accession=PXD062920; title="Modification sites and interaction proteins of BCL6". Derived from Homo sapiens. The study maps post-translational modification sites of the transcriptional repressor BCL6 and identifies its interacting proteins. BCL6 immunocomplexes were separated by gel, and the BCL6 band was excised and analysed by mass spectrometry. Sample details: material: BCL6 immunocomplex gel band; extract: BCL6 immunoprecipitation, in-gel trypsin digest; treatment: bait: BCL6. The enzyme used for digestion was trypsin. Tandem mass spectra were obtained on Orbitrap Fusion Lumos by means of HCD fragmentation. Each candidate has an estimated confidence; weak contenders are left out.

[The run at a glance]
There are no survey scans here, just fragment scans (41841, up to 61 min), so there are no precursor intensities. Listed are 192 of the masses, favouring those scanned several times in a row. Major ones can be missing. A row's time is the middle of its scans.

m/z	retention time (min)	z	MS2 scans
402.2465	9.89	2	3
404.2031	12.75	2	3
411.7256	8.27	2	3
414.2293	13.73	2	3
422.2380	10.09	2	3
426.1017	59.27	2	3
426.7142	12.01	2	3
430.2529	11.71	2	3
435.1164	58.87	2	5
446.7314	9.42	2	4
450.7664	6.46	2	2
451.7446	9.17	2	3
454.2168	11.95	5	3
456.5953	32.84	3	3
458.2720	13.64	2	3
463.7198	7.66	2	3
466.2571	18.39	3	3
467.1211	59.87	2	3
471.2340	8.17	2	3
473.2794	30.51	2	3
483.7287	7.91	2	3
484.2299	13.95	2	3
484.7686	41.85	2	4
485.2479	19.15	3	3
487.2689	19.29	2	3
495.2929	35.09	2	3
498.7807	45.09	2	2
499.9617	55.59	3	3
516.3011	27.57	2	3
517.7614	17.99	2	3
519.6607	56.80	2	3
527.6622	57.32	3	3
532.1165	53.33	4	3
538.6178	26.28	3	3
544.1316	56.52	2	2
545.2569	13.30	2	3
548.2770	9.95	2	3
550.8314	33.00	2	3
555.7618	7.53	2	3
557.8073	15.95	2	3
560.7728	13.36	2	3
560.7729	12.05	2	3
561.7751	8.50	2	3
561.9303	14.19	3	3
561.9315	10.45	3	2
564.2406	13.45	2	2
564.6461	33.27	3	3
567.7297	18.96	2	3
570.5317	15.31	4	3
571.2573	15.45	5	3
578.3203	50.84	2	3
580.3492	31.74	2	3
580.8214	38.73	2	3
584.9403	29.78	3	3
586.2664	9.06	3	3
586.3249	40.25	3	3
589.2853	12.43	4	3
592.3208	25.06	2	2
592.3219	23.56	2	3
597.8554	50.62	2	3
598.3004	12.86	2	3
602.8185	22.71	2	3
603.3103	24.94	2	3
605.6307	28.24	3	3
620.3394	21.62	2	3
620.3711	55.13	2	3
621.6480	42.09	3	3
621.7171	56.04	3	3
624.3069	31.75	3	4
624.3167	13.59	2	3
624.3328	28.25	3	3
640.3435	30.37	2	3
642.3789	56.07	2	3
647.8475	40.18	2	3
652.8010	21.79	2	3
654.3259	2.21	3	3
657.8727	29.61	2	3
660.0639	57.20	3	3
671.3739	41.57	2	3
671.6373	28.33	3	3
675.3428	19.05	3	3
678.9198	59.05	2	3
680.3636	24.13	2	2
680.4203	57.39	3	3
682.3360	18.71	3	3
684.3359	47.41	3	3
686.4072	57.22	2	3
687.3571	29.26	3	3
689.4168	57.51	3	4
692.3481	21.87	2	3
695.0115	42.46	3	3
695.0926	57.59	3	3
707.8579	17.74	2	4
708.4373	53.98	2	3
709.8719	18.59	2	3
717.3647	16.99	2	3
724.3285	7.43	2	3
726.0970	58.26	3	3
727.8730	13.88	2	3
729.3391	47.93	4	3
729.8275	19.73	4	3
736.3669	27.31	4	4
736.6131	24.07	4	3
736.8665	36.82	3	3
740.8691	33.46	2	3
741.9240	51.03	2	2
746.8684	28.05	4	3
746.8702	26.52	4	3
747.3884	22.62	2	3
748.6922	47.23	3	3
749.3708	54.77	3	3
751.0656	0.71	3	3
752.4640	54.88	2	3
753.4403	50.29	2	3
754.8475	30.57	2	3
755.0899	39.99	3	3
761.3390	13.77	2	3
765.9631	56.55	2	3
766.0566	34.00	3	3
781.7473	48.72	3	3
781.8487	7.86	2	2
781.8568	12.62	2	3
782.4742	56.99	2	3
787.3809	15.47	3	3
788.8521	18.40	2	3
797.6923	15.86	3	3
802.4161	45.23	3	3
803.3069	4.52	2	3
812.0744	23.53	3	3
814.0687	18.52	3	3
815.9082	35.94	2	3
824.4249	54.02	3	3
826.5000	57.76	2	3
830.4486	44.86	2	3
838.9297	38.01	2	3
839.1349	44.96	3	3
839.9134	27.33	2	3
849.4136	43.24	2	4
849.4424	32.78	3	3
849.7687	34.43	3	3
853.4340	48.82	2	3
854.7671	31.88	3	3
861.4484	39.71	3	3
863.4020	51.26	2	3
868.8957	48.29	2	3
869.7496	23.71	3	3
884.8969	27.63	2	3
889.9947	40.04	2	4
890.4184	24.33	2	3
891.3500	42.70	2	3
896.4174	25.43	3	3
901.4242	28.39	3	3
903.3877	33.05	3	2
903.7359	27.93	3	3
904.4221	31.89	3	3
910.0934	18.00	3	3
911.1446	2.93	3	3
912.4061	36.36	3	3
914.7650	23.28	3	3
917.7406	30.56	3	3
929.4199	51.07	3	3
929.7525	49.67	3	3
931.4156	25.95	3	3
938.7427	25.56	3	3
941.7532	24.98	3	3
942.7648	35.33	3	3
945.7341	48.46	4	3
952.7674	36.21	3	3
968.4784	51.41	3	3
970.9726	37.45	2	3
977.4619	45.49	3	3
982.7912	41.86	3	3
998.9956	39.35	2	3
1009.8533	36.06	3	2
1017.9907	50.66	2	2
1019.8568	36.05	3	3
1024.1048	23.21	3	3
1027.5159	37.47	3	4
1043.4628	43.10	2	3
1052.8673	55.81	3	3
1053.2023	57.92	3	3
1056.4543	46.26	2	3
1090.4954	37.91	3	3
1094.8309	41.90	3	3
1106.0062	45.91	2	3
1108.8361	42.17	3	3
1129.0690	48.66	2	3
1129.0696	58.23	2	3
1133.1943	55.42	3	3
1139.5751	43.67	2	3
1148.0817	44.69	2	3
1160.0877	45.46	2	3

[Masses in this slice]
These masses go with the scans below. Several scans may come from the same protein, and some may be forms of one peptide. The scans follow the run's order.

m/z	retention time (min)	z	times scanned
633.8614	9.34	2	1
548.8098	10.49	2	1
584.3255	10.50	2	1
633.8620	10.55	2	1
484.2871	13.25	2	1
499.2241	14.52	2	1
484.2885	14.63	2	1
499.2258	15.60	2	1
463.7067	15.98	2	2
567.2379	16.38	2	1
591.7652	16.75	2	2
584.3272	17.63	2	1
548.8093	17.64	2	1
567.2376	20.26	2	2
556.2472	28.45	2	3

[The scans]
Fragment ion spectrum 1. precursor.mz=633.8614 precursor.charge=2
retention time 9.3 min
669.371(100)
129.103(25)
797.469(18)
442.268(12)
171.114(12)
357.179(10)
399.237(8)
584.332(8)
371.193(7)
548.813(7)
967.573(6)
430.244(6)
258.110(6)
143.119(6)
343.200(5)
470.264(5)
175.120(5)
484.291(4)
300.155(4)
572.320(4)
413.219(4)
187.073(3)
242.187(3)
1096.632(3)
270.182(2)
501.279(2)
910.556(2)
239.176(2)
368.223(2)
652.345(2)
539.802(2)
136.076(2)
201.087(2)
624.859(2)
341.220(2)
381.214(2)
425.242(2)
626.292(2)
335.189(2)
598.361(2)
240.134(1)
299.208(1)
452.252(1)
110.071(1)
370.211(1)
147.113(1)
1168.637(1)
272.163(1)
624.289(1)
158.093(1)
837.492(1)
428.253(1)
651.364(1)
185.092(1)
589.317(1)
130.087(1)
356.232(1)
Ion assignments: y1 +R (175.120) | y4 +PSA (430.244) | y5 +A (501.279) | y6 +A (572.320) | y7 +P (669.371) | y7²⁺ (335.189) | y8 +K (797.469) | y8²⁺ (399.237) | y9 +L (910.556) | y10 +G (967.573) | y10²⁺ (484.291) | y11²⁺ +E (548.813) | y12²⁺ +A (584.332) | b2 +VA (171.114) | b3 +E (300.155) | b4 +G (357.179) | b5 +L (470.264) | b6 +K (598.361) | b9 +PAA (837.492) | y1-NH3 (158.093) | y4-NH3 (413.219) | y7-H2O (651.364) | y7-NH3 (652.345) | y11-H2O²⁺ (539.802) | b5-H2O (452.252) | a2 (143.119) | a3 (272.163) | a5 (442.268) | prec-H2O²⁺ (624.859) | int(PS) (185.092) | int(EG) (187.073) | int(AE) (201.087) | int(PAA) (240.134) | int(LK) (242.187) | int(AEG) (258.110) | int(GLK) (299.208) | int(AEGL) (371.193) | int(EGLK) (428.253)
Candidate: VAEGLKPAAPSAR, secure

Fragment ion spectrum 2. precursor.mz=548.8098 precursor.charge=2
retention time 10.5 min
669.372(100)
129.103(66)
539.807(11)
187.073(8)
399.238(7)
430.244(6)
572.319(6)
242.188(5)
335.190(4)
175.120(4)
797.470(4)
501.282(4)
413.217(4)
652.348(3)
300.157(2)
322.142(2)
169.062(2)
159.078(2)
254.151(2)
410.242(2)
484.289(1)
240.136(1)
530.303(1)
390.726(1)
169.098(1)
Relative to scan 1, the neutral mass is about 170.10 Da lighter. The peaks in common include that scan's y4, y5, y6, y7, y7²⁺, y8, y8²⁺ and y10²⁺. Shifted by that mass: that scan's b4 to 187.073 (b2 here), b5 to 300.157 (b3 here).
Ion assignments: y1 +R (175.120) | y4 +PSA (430.244) | y5 +A (501.282) | y6 +A (572.319) | y7 +P (669.372) | y7²⁺ (335.190) | y8 +K (797.470) | y8²⁺ (399.238) | y10²⁺ +GL (484.289) | b2 +EG (187.073) | b3 +L (300.157) | y4-NH3 (413.217) | y7-NH3 (652.348) | y8-NH3²⁺ (390.726) | b2-H2O (169.062) | b4-H2O (410.242) | b5-H2O²⁺ (254.151) | a2 (159.078) | prec-H2O²⁺ (539.807) | int(PA) (169.098) | int(PAA) (240.136) | int(LK) (242.188)
Candidate: EGLKPAAPSAR, secure

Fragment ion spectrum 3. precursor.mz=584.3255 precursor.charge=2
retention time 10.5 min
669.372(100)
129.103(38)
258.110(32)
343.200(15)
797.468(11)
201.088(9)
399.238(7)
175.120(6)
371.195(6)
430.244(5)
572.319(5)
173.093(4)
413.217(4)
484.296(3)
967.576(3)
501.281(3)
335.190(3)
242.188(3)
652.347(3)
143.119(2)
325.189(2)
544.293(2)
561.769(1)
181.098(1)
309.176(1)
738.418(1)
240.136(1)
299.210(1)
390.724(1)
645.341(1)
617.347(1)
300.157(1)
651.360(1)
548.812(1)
Compared with scan 2, the neutral mass is about 71.03 Da heavier. The peaks in common include scan 2's y4, y5, y6, y7, y7²⁺, y8, y8²⁺ and y10²⁺. Shifted by that mass: scan 2's b2 to 258.110 (b3 here), b3 to 371.195 (b4 here).
Ion assignments: y1 +R (175.120) | y4 +PSA (430.244) | y5 +A (501.281) | y6 +A (572.319) | y7 +P (669.372) | y7²⁺ (335.190) | y8 +K (797.468) | y8²⁺ (399.238) | y10 +GL (967.576) | y10²⁺ (484.296) | y11²⁺ +E (548.812) | b2 +AE (201.088) | b3 +G (258.110) | b4 +L (371.195) | b8 (738.418) | y4-NH3 (413.217) | y7-H2O (651.360) | y7-NH3 (652.347) | y8-NH3²⁺ (390.724) | b7-H2O²⁺ (325.189) | a2 (173.093) | a4 (343.200) | int(PAA) (240.136) | int(LK) (242.188) | int(GLK) (299.210) | int(EGL) (300.157)
Candidate: AEGLKPAAPSAR, secure

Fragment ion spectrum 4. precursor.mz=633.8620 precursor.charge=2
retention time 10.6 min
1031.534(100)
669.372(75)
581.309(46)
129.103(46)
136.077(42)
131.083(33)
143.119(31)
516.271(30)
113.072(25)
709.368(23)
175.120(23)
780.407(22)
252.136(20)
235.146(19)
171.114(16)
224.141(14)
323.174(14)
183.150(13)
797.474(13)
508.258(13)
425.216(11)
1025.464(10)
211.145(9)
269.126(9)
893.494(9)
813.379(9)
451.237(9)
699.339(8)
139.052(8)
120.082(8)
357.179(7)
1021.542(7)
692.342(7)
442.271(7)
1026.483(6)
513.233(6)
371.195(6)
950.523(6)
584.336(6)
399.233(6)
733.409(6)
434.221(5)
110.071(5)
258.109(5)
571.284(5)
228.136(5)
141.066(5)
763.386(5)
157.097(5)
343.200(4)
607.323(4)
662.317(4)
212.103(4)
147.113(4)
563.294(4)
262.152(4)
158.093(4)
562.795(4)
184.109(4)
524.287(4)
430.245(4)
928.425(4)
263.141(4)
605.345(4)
Same precursor as scan 1. The peaks in common include that scan's b2, b4, y1, y4, y7, y8 and y12²⁺.
Ion assignments: y1 +R (175.120) | y4 +PSA (430.245) | y7 +PAA (669.372) | y8 +K (797.474) | y12²⁺ (584.336) | b2 +VA (171.114) | b4 +EG (357.179) | y1-NH3 (158.093) | a2 (143.119) | int(AEG) (258.109) | int(AEGL) (371.195)
Candidate: VAEGLKPAAPSAR, secure

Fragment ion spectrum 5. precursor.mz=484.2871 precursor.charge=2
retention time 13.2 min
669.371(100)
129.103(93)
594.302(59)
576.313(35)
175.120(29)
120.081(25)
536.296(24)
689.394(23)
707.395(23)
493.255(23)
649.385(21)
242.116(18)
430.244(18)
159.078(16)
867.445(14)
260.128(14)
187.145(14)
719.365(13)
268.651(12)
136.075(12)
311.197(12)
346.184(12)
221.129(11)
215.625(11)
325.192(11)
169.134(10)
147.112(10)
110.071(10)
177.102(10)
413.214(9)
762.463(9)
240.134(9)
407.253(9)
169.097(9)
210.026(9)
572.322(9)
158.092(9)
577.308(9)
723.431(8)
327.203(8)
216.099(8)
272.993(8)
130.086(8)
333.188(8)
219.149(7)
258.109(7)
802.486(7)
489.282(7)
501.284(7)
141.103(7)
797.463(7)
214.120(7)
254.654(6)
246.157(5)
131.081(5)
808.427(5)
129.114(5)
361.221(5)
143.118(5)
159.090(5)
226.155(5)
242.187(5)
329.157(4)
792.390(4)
Against scan 2, this peptide measures about 129.05 Da lighter. Recurring here: scan 2's y1, y4, y5, y6, y7 and y8.
Ion assignments: y1 +R (175.120) | y2 +A (246.157) | y3 +S (333.188) | y4 +P (430.244) | y5 +A (501.284) | y6 +A (572.322) | y7 +P (669.371) | y8 +K (797.463) | y1-NH3 (158.092) | y4-NH3 (413.214) | a2 (143.118) | int(PAA) (240.134) | imm(R) (129.114)
Candidate: GLKPAAPSAR, secure

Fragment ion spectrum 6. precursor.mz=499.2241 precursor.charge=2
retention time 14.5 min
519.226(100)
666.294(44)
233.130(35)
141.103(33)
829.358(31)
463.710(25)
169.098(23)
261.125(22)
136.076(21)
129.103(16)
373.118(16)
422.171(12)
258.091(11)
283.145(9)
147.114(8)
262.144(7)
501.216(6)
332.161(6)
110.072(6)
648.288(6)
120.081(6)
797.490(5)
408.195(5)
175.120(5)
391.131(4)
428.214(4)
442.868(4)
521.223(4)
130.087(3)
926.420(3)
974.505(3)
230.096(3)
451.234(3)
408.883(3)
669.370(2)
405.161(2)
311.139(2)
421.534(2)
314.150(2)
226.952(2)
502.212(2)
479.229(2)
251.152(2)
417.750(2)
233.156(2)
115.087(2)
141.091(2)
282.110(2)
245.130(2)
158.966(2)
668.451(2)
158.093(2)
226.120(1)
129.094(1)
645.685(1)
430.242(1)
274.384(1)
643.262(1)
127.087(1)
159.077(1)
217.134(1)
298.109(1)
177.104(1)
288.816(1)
Ion assignments: y1 +K (147.114) | y2 +D (262.144) | y3 +C[Carbamidomethyl] (422.171) | y4 +P (519.226) | y5 +F (666.294) | y6 +Y (829.358) | y7 +P (926.420) | y7²⁺ (463.710) | b2 +AP (169.098) | b3 +Y (332.161) | b4 +F (479.229) | y1-H2O (129.103) | y1-NH3 (130.087) | y4-H2O (501.216) | y5-H2O (648.288) | b3-H2O (314.150) | a2 (141.103) | a4 (451.234) | int(FP-CO) (217.134) | int(PC[Carbamidomethyl]-CO) (230.096) | int(PY-CO) (233.130) | int(FP) (245.130) | int(PC[Carbamidomethyl]) (258.091) | int(PY) (261.125) | int(YF-CO) (283.145) | int(YF) (311.139) | int(PC[Carbamidomethyl]D) (373.118) | int(FPC[Carbamidomethyl]) (405.161) | int(PYF) (408.195) | imm(F) (120.081) | imm(Y) (136.076)
Candidate: APYFPC[Carbamidomethyl]DK, secure

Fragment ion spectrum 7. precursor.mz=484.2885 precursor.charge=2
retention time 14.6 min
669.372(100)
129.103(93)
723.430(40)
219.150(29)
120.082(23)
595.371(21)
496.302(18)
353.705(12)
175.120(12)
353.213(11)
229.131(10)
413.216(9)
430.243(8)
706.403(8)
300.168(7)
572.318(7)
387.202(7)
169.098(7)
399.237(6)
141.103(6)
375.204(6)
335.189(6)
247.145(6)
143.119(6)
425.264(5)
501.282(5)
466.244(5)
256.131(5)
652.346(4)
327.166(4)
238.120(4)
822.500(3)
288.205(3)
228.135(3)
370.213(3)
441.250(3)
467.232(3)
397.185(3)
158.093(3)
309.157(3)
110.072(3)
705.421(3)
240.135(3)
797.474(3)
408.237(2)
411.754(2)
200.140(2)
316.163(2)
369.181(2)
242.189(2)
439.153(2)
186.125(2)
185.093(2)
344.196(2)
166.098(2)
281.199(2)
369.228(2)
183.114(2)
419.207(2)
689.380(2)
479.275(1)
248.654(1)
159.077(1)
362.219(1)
Same precursor as scan 5. The peaks in common include that scan's y1, y4, y5, y6, y7 and y8.
Ion assignments: y1 +R (175.120) | y4 +PSA (430.243) | y5 +A (501.282) | y6 +A (572.318) | y7 +P (669.372) | y7²⁺ (335.189) | y8 +K (797.474) | y8²⁺ (399.237) | y1-NH3 (158.093) | y2-NH3 (229.131) | y3-NH3 (316.163) | y4-NH3 (413.216) | y7-NH3 (652.346) | b3-H2O (281.199) | a2 (143.119) | int(APS-H2O) (238.120) | int(PAA) (240.135) | int(APS) (256.131) | int(AAPS) (327.166)
Candidate: GLKPAAPSAR, secure

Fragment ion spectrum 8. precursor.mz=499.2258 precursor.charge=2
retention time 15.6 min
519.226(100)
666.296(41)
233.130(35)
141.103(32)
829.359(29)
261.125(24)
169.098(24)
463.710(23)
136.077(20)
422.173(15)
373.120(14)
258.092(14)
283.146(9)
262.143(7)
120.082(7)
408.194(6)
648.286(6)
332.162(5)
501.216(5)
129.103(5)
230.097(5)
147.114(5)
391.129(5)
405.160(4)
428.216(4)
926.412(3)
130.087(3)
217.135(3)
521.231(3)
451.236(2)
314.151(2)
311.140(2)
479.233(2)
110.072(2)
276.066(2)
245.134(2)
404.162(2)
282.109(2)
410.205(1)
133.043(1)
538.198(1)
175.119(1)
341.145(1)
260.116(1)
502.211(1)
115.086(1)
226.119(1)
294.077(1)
The same precursor as scan 6. The peaks in common include scan 6's y1, y2, y3, y4, y5, y6, y7 and y7²⁺.
Ion assignments: y1 +K (147.114) | y2 +D (262.143) | y3 +C[Carbamidomethyl] (422.173) | y4 +P (519.226) | y4²⁺ (260.116) | y5 +F (666.296) | y6 +Y (829.359) | y7 +P (926.412) | y7²⁺ (463.710) | b2 +AP (169.098) | b3 +Y (332.162) | b4 +F (479.233) | y1-H2O (129.103) | y1-NH3 (130.087) | y3-H2O (404.162) | y4-H2O (501.216) | y5-H2O (648.286) | b3-H2O (314.151) | a2 (141.103) | a4 (451.236) | int(PC[Carbamidomethyl]-CO) (230.097) | int(PY-CO) (233.130) | int(PC[Carbamidomethyl]) (258.092) | int(PY) (261.125) | int(C[Carbamidomethyl]D) (276.066) | int(YF-CO) (283.146) | int(YF) (311.140) | int(PC[Carbamidomethyl]D) (373.120) | int(FPC[Carbamidomethyl]) (405.160) | int(PYF) (408.194) | imm(F) (120.082) | imm(C(cam)) (133.043) | imm(Y) (136.077)
Candidate: APYFPC[Carbamidomethyl]DK, secure

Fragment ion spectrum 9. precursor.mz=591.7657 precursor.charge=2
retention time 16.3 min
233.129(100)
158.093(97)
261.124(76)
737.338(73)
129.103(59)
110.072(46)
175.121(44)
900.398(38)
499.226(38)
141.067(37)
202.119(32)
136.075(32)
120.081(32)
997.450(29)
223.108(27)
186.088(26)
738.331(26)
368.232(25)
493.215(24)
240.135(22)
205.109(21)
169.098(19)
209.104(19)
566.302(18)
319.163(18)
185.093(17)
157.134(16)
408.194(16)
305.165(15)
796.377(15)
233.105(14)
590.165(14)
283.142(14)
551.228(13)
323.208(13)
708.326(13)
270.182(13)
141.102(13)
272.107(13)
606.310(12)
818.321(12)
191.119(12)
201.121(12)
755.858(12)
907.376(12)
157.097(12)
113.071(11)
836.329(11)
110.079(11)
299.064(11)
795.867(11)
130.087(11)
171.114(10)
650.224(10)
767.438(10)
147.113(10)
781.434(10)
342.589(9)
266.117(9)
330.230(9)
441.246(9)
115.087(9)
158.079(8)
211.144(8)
Ion assignments: y4 (493.215) | y6 +FP (737.338) | y7 +Y (900.398) | y8 +P (997.450) | y8²⁺ (499.226) | b2 +NA (186.088) | b3 +P (283.142) | y2-NH3 (201.121) | b3-NH3 (266.117) | a2 (158.093) | int(PYF) (408.194) | imm(F) (120.081) | imm(Y) (136.075)
Candidate: NAPYFPC[Carbamidomethyl]DKA, uncertain

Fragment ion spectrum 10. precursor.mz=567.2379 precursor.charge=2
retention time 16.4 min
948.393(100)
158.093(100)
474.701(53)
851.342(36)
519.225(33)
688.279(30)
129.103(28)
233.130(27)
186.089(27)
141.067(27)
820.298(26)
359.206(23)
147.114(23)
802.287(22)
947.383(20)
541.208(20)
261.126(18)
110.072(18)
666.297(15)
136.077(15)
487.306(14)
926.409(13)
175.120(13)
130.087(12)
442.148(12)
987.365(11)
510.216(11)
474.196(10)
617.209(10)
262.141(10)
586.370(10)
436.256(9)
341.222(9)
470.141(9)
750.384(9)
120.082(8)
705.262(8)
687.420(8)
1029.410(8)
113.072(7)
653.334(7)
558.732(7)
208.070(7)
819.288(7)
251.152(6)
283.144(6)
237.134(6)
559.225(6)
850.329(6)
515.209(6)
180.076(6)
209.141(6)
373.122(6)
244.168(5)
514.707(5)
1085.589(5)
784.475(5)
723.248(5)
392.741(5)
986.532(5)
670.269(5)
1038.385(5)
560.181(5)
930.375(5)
Ion assignments: y1 +K (147.114) | y4 +PC[Carbamidomethyl]D[Cation:Na] (541.208) | y5 +F (688.279) | y6 +Y (851.342) | y7 +P (948.393) | y7²⁺ (474.701) | y8²⁺ +A (510.216) | b2 +NA (186.089) | b3 +P (283.144) | b8 (987.365) | y1-H2O (129.103) | y1-NH3 (130.087) | y5-H2O (670.269) | y7-H2O (930.375) | a2 (158.093) | prec-NH3²⁺ (558.732) | int(PY-CO) (233.130) | int(PY) (261.126) | int(PYFPC[Carbamidomethyl]D[Cation:Na]) (802.287) | imm(F) (120.082) | imm(Y) (136.077)
Candidate: NAPYFPC[Carbamidomethyl]DK and a sodium ion in place of a proton (+21.982 Da), position not fixed by the fragments, probable

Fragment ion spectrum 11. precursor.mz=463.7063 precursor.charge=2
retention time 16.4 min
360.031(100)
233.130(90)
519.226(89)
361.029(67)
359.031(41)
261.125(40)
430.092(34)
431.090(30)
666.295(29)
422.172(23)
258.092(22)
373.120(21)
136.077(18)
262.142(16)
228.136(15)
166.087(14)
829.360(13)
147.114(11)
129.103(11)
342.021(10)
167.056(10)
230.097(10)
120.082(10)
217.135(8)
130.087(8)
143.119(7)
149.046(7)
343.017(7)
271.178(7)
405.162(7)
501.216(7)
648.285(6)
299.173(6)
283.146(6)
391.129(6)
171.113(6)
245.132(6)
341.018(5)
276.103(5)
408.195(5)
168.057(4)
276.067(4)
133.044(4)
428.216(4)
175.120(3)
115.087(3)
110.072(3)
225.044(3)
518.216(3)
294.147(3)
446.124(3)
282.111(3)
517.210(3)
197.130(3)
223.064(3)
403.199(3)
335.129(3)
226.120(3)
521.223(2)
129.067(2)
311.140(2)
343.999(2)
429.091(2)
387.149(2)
Against scan 6, this peptide measures about 71.04 Da lighter. The peaks in common include scan 6's y1, y2, y3, y4, y5 and y6. Moved by the same mass: scan 6's b3 to 261.125 (b2 here), b4 to 408.195 (b3 here).
Ion assignments: y1 +K (147.114) | y2 +D (262.142) | y3 +C[Carbamidomethyl] (422.172) | y4 +P (519.226) | y5 +F (666.295) | y6 +Y (829.360) | b2 +PY (261.125) | b3 +F (408.195) | y1-H2O (129.103) | y1-NH3 (130.087) | y4-H2O (501.216) | y5-H2O (648.285) | a2 (233.130) | int(FP-CO) (217.135) | int(PC[Carbamidomethyl]-CO) (230.097) | int(FP) (245.132) | int(PC[Carbamidomethyl]) (258.092) | int(C[Carbamidomethyl]D) (276.067) | int(YF-CO) (283.146) | int(YF) (311.140) | int(PC[Carbamidomethyl]D) (373.120) | int(FPC[Carbamidomethyl]) (405.162) | imm(F) (120.082) | imm(C(cam)) (133.044) | imm(Y) (136.077)
Candidate: PYFPC[Carbamidomethyl]DK, secure

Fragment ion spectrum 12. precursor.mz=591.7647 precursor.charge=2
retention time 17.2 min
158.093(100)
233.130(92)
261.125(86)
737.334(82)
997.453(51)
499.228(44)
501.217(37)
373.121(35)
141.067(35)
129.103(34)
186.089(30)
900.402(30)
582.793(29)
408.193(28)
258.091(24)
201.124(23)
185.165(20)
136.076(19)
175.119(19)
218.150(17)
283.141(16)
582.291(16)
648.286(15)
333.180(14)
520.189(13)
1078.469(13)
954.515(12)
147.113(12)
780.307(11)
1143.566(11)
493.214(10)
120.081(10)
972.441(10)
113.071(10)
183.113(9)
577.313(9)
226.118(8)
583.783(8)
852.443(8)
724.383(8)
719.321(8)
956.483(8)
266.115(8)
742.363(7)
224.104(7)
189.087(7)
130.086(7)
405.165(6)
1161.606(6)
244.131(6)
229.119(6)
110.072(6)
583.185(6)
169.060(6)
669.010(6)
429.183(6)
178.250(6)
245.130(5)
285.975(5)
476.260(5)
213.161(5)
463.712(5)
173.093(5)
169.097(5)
Relative to scan 10, this peptide measures about 49.05 Da heavier. Shared peaks include that scan's b2 and b3. Shifted by that mass, divided by the ion's charge: scan 10's y5 to 737.334 (y6 here), y6 to 900.402 (y7 here), y7 to 997.453 (y8 here), y7²⁺ to 499.228 (y8²⁺ here).
Ion assignments: y2 +KA (218.150) | y3 +D (333.180) | y4 +C[Carbamidomethyl] (493.214) | y6 +FP (737.334) | y7 +Y (900.402) | y8 +P (997.453) | y8²⁺ (499.228) | b2 +NA (186.089) | b3 +P (283.141) | y2-NH3 (201.124) | y6-H2O (719.321) | b2-NH3 (169.060) | b3-NH3 (266.115) | b4-NH3 (429.183) | a2 (158.093) | int(PC[Carbamidomethyl]D) (373.121) | int(FPC[Carbamidomethyl]) (405.165) | int(PYF) (408.193) | int(PC[Carbamidomethyl]DK) (501.217) | int(FPC[Carbamidomethyl]D) (520.189) | int(PYFPC[Carbamidomethyl]D) (780.307) | imm(F) (120.081) | imm(Y) (136.076)
Candidate: NAPYFPC[Carbamidomethyl]DKA, secure

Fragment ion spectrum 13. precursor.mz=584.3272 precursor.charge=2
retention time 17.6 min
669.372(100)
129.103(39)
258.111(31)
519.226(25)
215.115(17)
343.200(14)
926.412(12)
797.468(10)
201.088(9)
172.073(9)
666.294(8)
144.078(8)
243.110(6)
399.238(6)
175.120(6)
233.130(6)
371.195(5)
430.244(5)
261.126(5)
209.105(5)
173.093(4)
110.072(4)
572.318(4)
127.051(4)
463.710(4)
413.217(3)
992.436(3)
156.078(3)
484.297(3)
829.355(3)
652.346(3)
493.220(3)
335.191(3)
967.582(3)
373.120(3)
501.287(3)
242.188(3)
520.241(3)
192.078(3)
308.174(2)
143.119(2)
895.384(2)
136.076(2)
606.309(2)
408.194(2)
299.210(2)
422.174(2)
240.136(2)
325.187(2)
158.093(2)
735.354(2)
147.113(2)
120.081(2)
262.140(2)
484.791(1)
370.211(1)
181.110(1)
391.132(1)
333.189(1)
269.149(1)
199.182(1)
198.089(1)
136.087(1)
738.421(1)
Same precursor as scan 3, but 7 min later. Shared peaks include that scan's y4, y5, y6, y7, y7²⁺, y8, y8²⁺ and y10.
Ion assignments: y1 +R (175.120) | y3 +SA (333.189) | y4 +P (430.244) | y5 +A (501.287) | y6 +A (572.318) | y7 +P (669.372) | y7²⁺ (335.191) | y8 +K (797.468) | y8²⁺ (399.238) | y10 +GL (967.582) | b2 +AE (201.088) | b3 +G (258.111) | b4 +L (371.195) | b8 (738.421) | y1-NH3 (158.093) | y4-NH3 (413.217) | y7-NH3 (652.346) | b7-H2O²⁺ (325.187) | a2 (173.093) | a4 (343.200) | int(PAA) (240.136) | int(LK) (242.188) | int(GLK) (299.210)
Candidate: AEGLKPAAPSAR, secure

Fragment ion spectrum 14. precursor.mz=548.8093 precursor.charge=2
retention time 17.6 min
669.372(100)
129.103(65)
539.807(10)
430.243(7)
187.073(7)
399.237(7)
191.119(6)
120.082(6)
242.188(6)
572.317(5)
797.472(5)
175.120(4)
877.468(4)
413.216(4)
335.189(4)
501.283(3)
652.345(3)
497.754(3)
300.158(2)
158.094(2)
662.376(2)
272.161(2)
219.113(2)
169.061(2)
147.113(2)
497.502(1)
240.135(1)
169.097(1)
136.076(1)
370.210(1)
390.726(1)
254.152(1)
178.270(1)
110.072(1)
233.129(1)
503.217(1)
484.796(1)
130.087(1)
The same precursor as scan 2, but 7 min later. The peaks in common include that scan's y1, y4, y5, y6, y7, y7²⁺, y8 and y8²⁺.
Ion assignments: y1 +R (175.120) | y4 +PSA (430.243) | y5 +A (501.283) | y6 +A (572.317) | y7 +P (669.372) | y7²⁺ (335.189) | y8 +K (797.472) | y8²⁺ (399.237) | b2 +EG (187.073) | b3 +L (300.158) | y1-NH3 (158.094) | y4-NH3 (413.216) | y7-NH3 (652.345) | y8-NH3²⁺ (390.726) | b2-H2O (169.061) | b5-H2O²⁺ (254.152) | a3 (272.161) | prec-H2O²⁺ (539.807) | int(PA) (169.097) | int(PAA) (240.135) | int(LK) (242.188)
Candidate: EGLKPAAPSAR, secure

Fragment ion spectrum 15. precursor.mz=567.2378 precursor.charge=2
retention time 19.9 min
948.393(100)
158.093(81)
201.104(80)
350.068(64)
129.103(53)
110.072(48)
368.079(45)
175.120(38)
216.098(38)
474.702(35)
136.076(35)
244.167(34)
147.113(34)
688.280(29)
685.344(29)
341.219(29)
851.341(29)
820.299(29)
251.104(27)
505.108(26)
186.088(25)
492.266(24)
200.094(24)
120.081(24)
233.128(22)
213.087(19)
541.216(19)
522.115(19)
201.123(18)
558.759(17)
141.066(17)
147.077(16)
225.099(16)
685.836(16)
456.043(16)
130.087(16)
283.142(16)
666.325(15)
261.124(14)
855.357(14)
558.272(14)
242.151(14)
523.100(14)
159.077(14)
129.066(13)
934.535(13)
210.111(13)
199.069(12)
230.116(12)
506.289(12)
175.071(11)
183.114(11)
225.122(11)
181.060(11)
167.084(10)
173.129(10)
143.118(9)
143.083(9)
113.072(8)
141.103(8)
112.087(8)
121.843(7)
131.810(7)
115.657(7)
The same precursor as scan 10, but 3 min later. The peaks in common include scan 10's b2, b3, y1, y5, y6, y7 and y7²⁺.
Ion assignments: y1 +K (147.113) | y5 (688.280) | y6 +Y (851.341) | y7 +P (948.393) | y7²⁺ (474.702) | b2 +NA (186.088) | b3 +P (283.142) | y1-H2O (129.103) | y1-NH3 (130.087) | a2 (158.093) | imm(F) (120.081) | imm(Y) (136.076)
Candidate: NAPYFPC[Carbamidomethyl]DK with a sodium ion in place of a proton (+21.982 Da) (unlocalised), probable

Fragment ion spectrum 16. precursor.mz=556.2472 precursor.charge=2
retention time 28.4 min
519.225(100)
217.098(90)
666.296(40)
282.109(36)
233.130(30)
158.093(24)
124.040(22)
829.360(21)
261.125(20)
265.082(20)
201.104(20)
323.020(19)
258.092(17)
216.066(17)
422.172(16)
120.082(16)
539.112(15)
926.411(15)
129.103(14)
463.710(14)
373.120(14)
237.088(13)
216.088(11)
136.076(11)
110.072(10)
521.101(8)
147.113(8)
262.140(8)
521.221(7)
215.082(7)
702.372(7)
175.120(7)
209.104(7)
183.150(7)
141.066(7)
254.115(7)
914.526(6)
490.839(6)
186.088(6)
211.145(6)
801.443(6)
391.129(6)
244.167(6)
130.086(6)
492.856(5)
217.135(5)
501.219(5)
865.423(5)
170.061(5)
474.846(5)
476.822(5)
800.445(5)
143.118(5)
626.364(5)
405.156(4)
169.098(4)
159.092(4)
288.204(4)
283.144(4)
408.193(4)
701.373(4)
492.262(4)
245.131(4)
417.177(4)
Compared with scan 15, this peptide measures about 21.98 Da lighter. Recurring here: scan 15's b2, b3 and y1. Moved by the same mass, divided by the ion's charge: scan 15's y5 to 666.296, y6 to 829.360, y7 to 926.411, y7²⁺ to 463.710.
Ion assignments: y1 +K (147.113) | y2 +D (262.140) | y3 +C[Carbamidomethyl] (422.172) | y4 +P (519.225) | y5 +F (666.296) | y6 +Y (829.360) | y7 +P (926.411) | y7²⁺ (463.710) | b2 +NA (186.088) | b3 +P (283.144) | y1-H2O (129.103) | y1-NH3 (130.086) | y4-H2O (501.219) | a2 (158.093) | int(PC[Carbamidomethyl]D) (373.120) | int(PYF) (408.193) | imm(F) (120.082) | imm(Y) (136.076)
Candidate: NAPYFPC[Carbamidomethyl]DK, secure

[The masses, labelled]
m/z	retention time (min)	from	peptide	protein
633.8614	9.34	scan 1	VAEGLKPAAPSAR	BCL6
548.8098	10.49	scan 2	EGLKPAAPSAR	BCL6
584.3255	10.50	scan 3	AEGLKPAAPSAR	BCL6
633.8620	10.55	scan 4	VAEGLKPAAPSAR	BCL6
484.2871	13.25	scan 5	GLKPAAPSAR	BCL6
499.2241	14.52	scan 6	APYFPC[Carbamidomethyl]DK	BCL6
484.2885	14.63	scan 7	GLKPAAPSAR	BCL6
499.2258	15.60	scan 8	APYFPC[Carbamidomethyl]DK	BCL6
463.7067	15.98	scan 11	PYFPC[Carbamidomethyl]DK	BCL6
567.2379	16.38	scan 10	NAPYFPC[Carbamidomethyl]DK plus a sodium ion in place of a proton (+21.982 Da), site not determined	BCL6
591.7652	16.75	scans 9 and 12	NAPYFPC[Carbamidomethyl]DKA	BCL6
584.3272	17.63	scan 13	AEGLKPAAPSAR	BCL6
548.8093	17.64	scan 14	EGLKPAAPSAR	BCL6
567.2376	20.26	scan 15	NAPYFPC[Carbamidomethyl]DK, carrying a sodium ion in place of a proton (+21.982 Da) at an undetermined site	BCL6
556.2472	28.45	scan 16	NAPYFPC[Carbamidomethyl]DK	BCL6

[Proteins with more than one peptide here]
- Scans 1, 2, 3, 4, 5, 6, 7, 8, 10, 11, 12, 13, 14, 15 and 16: 8 peptides of B-cell lymphoma 6 protein (BCL6, P41182). These scans cover residues 277-299 of its 706 residues. Scan 9 may belong here too.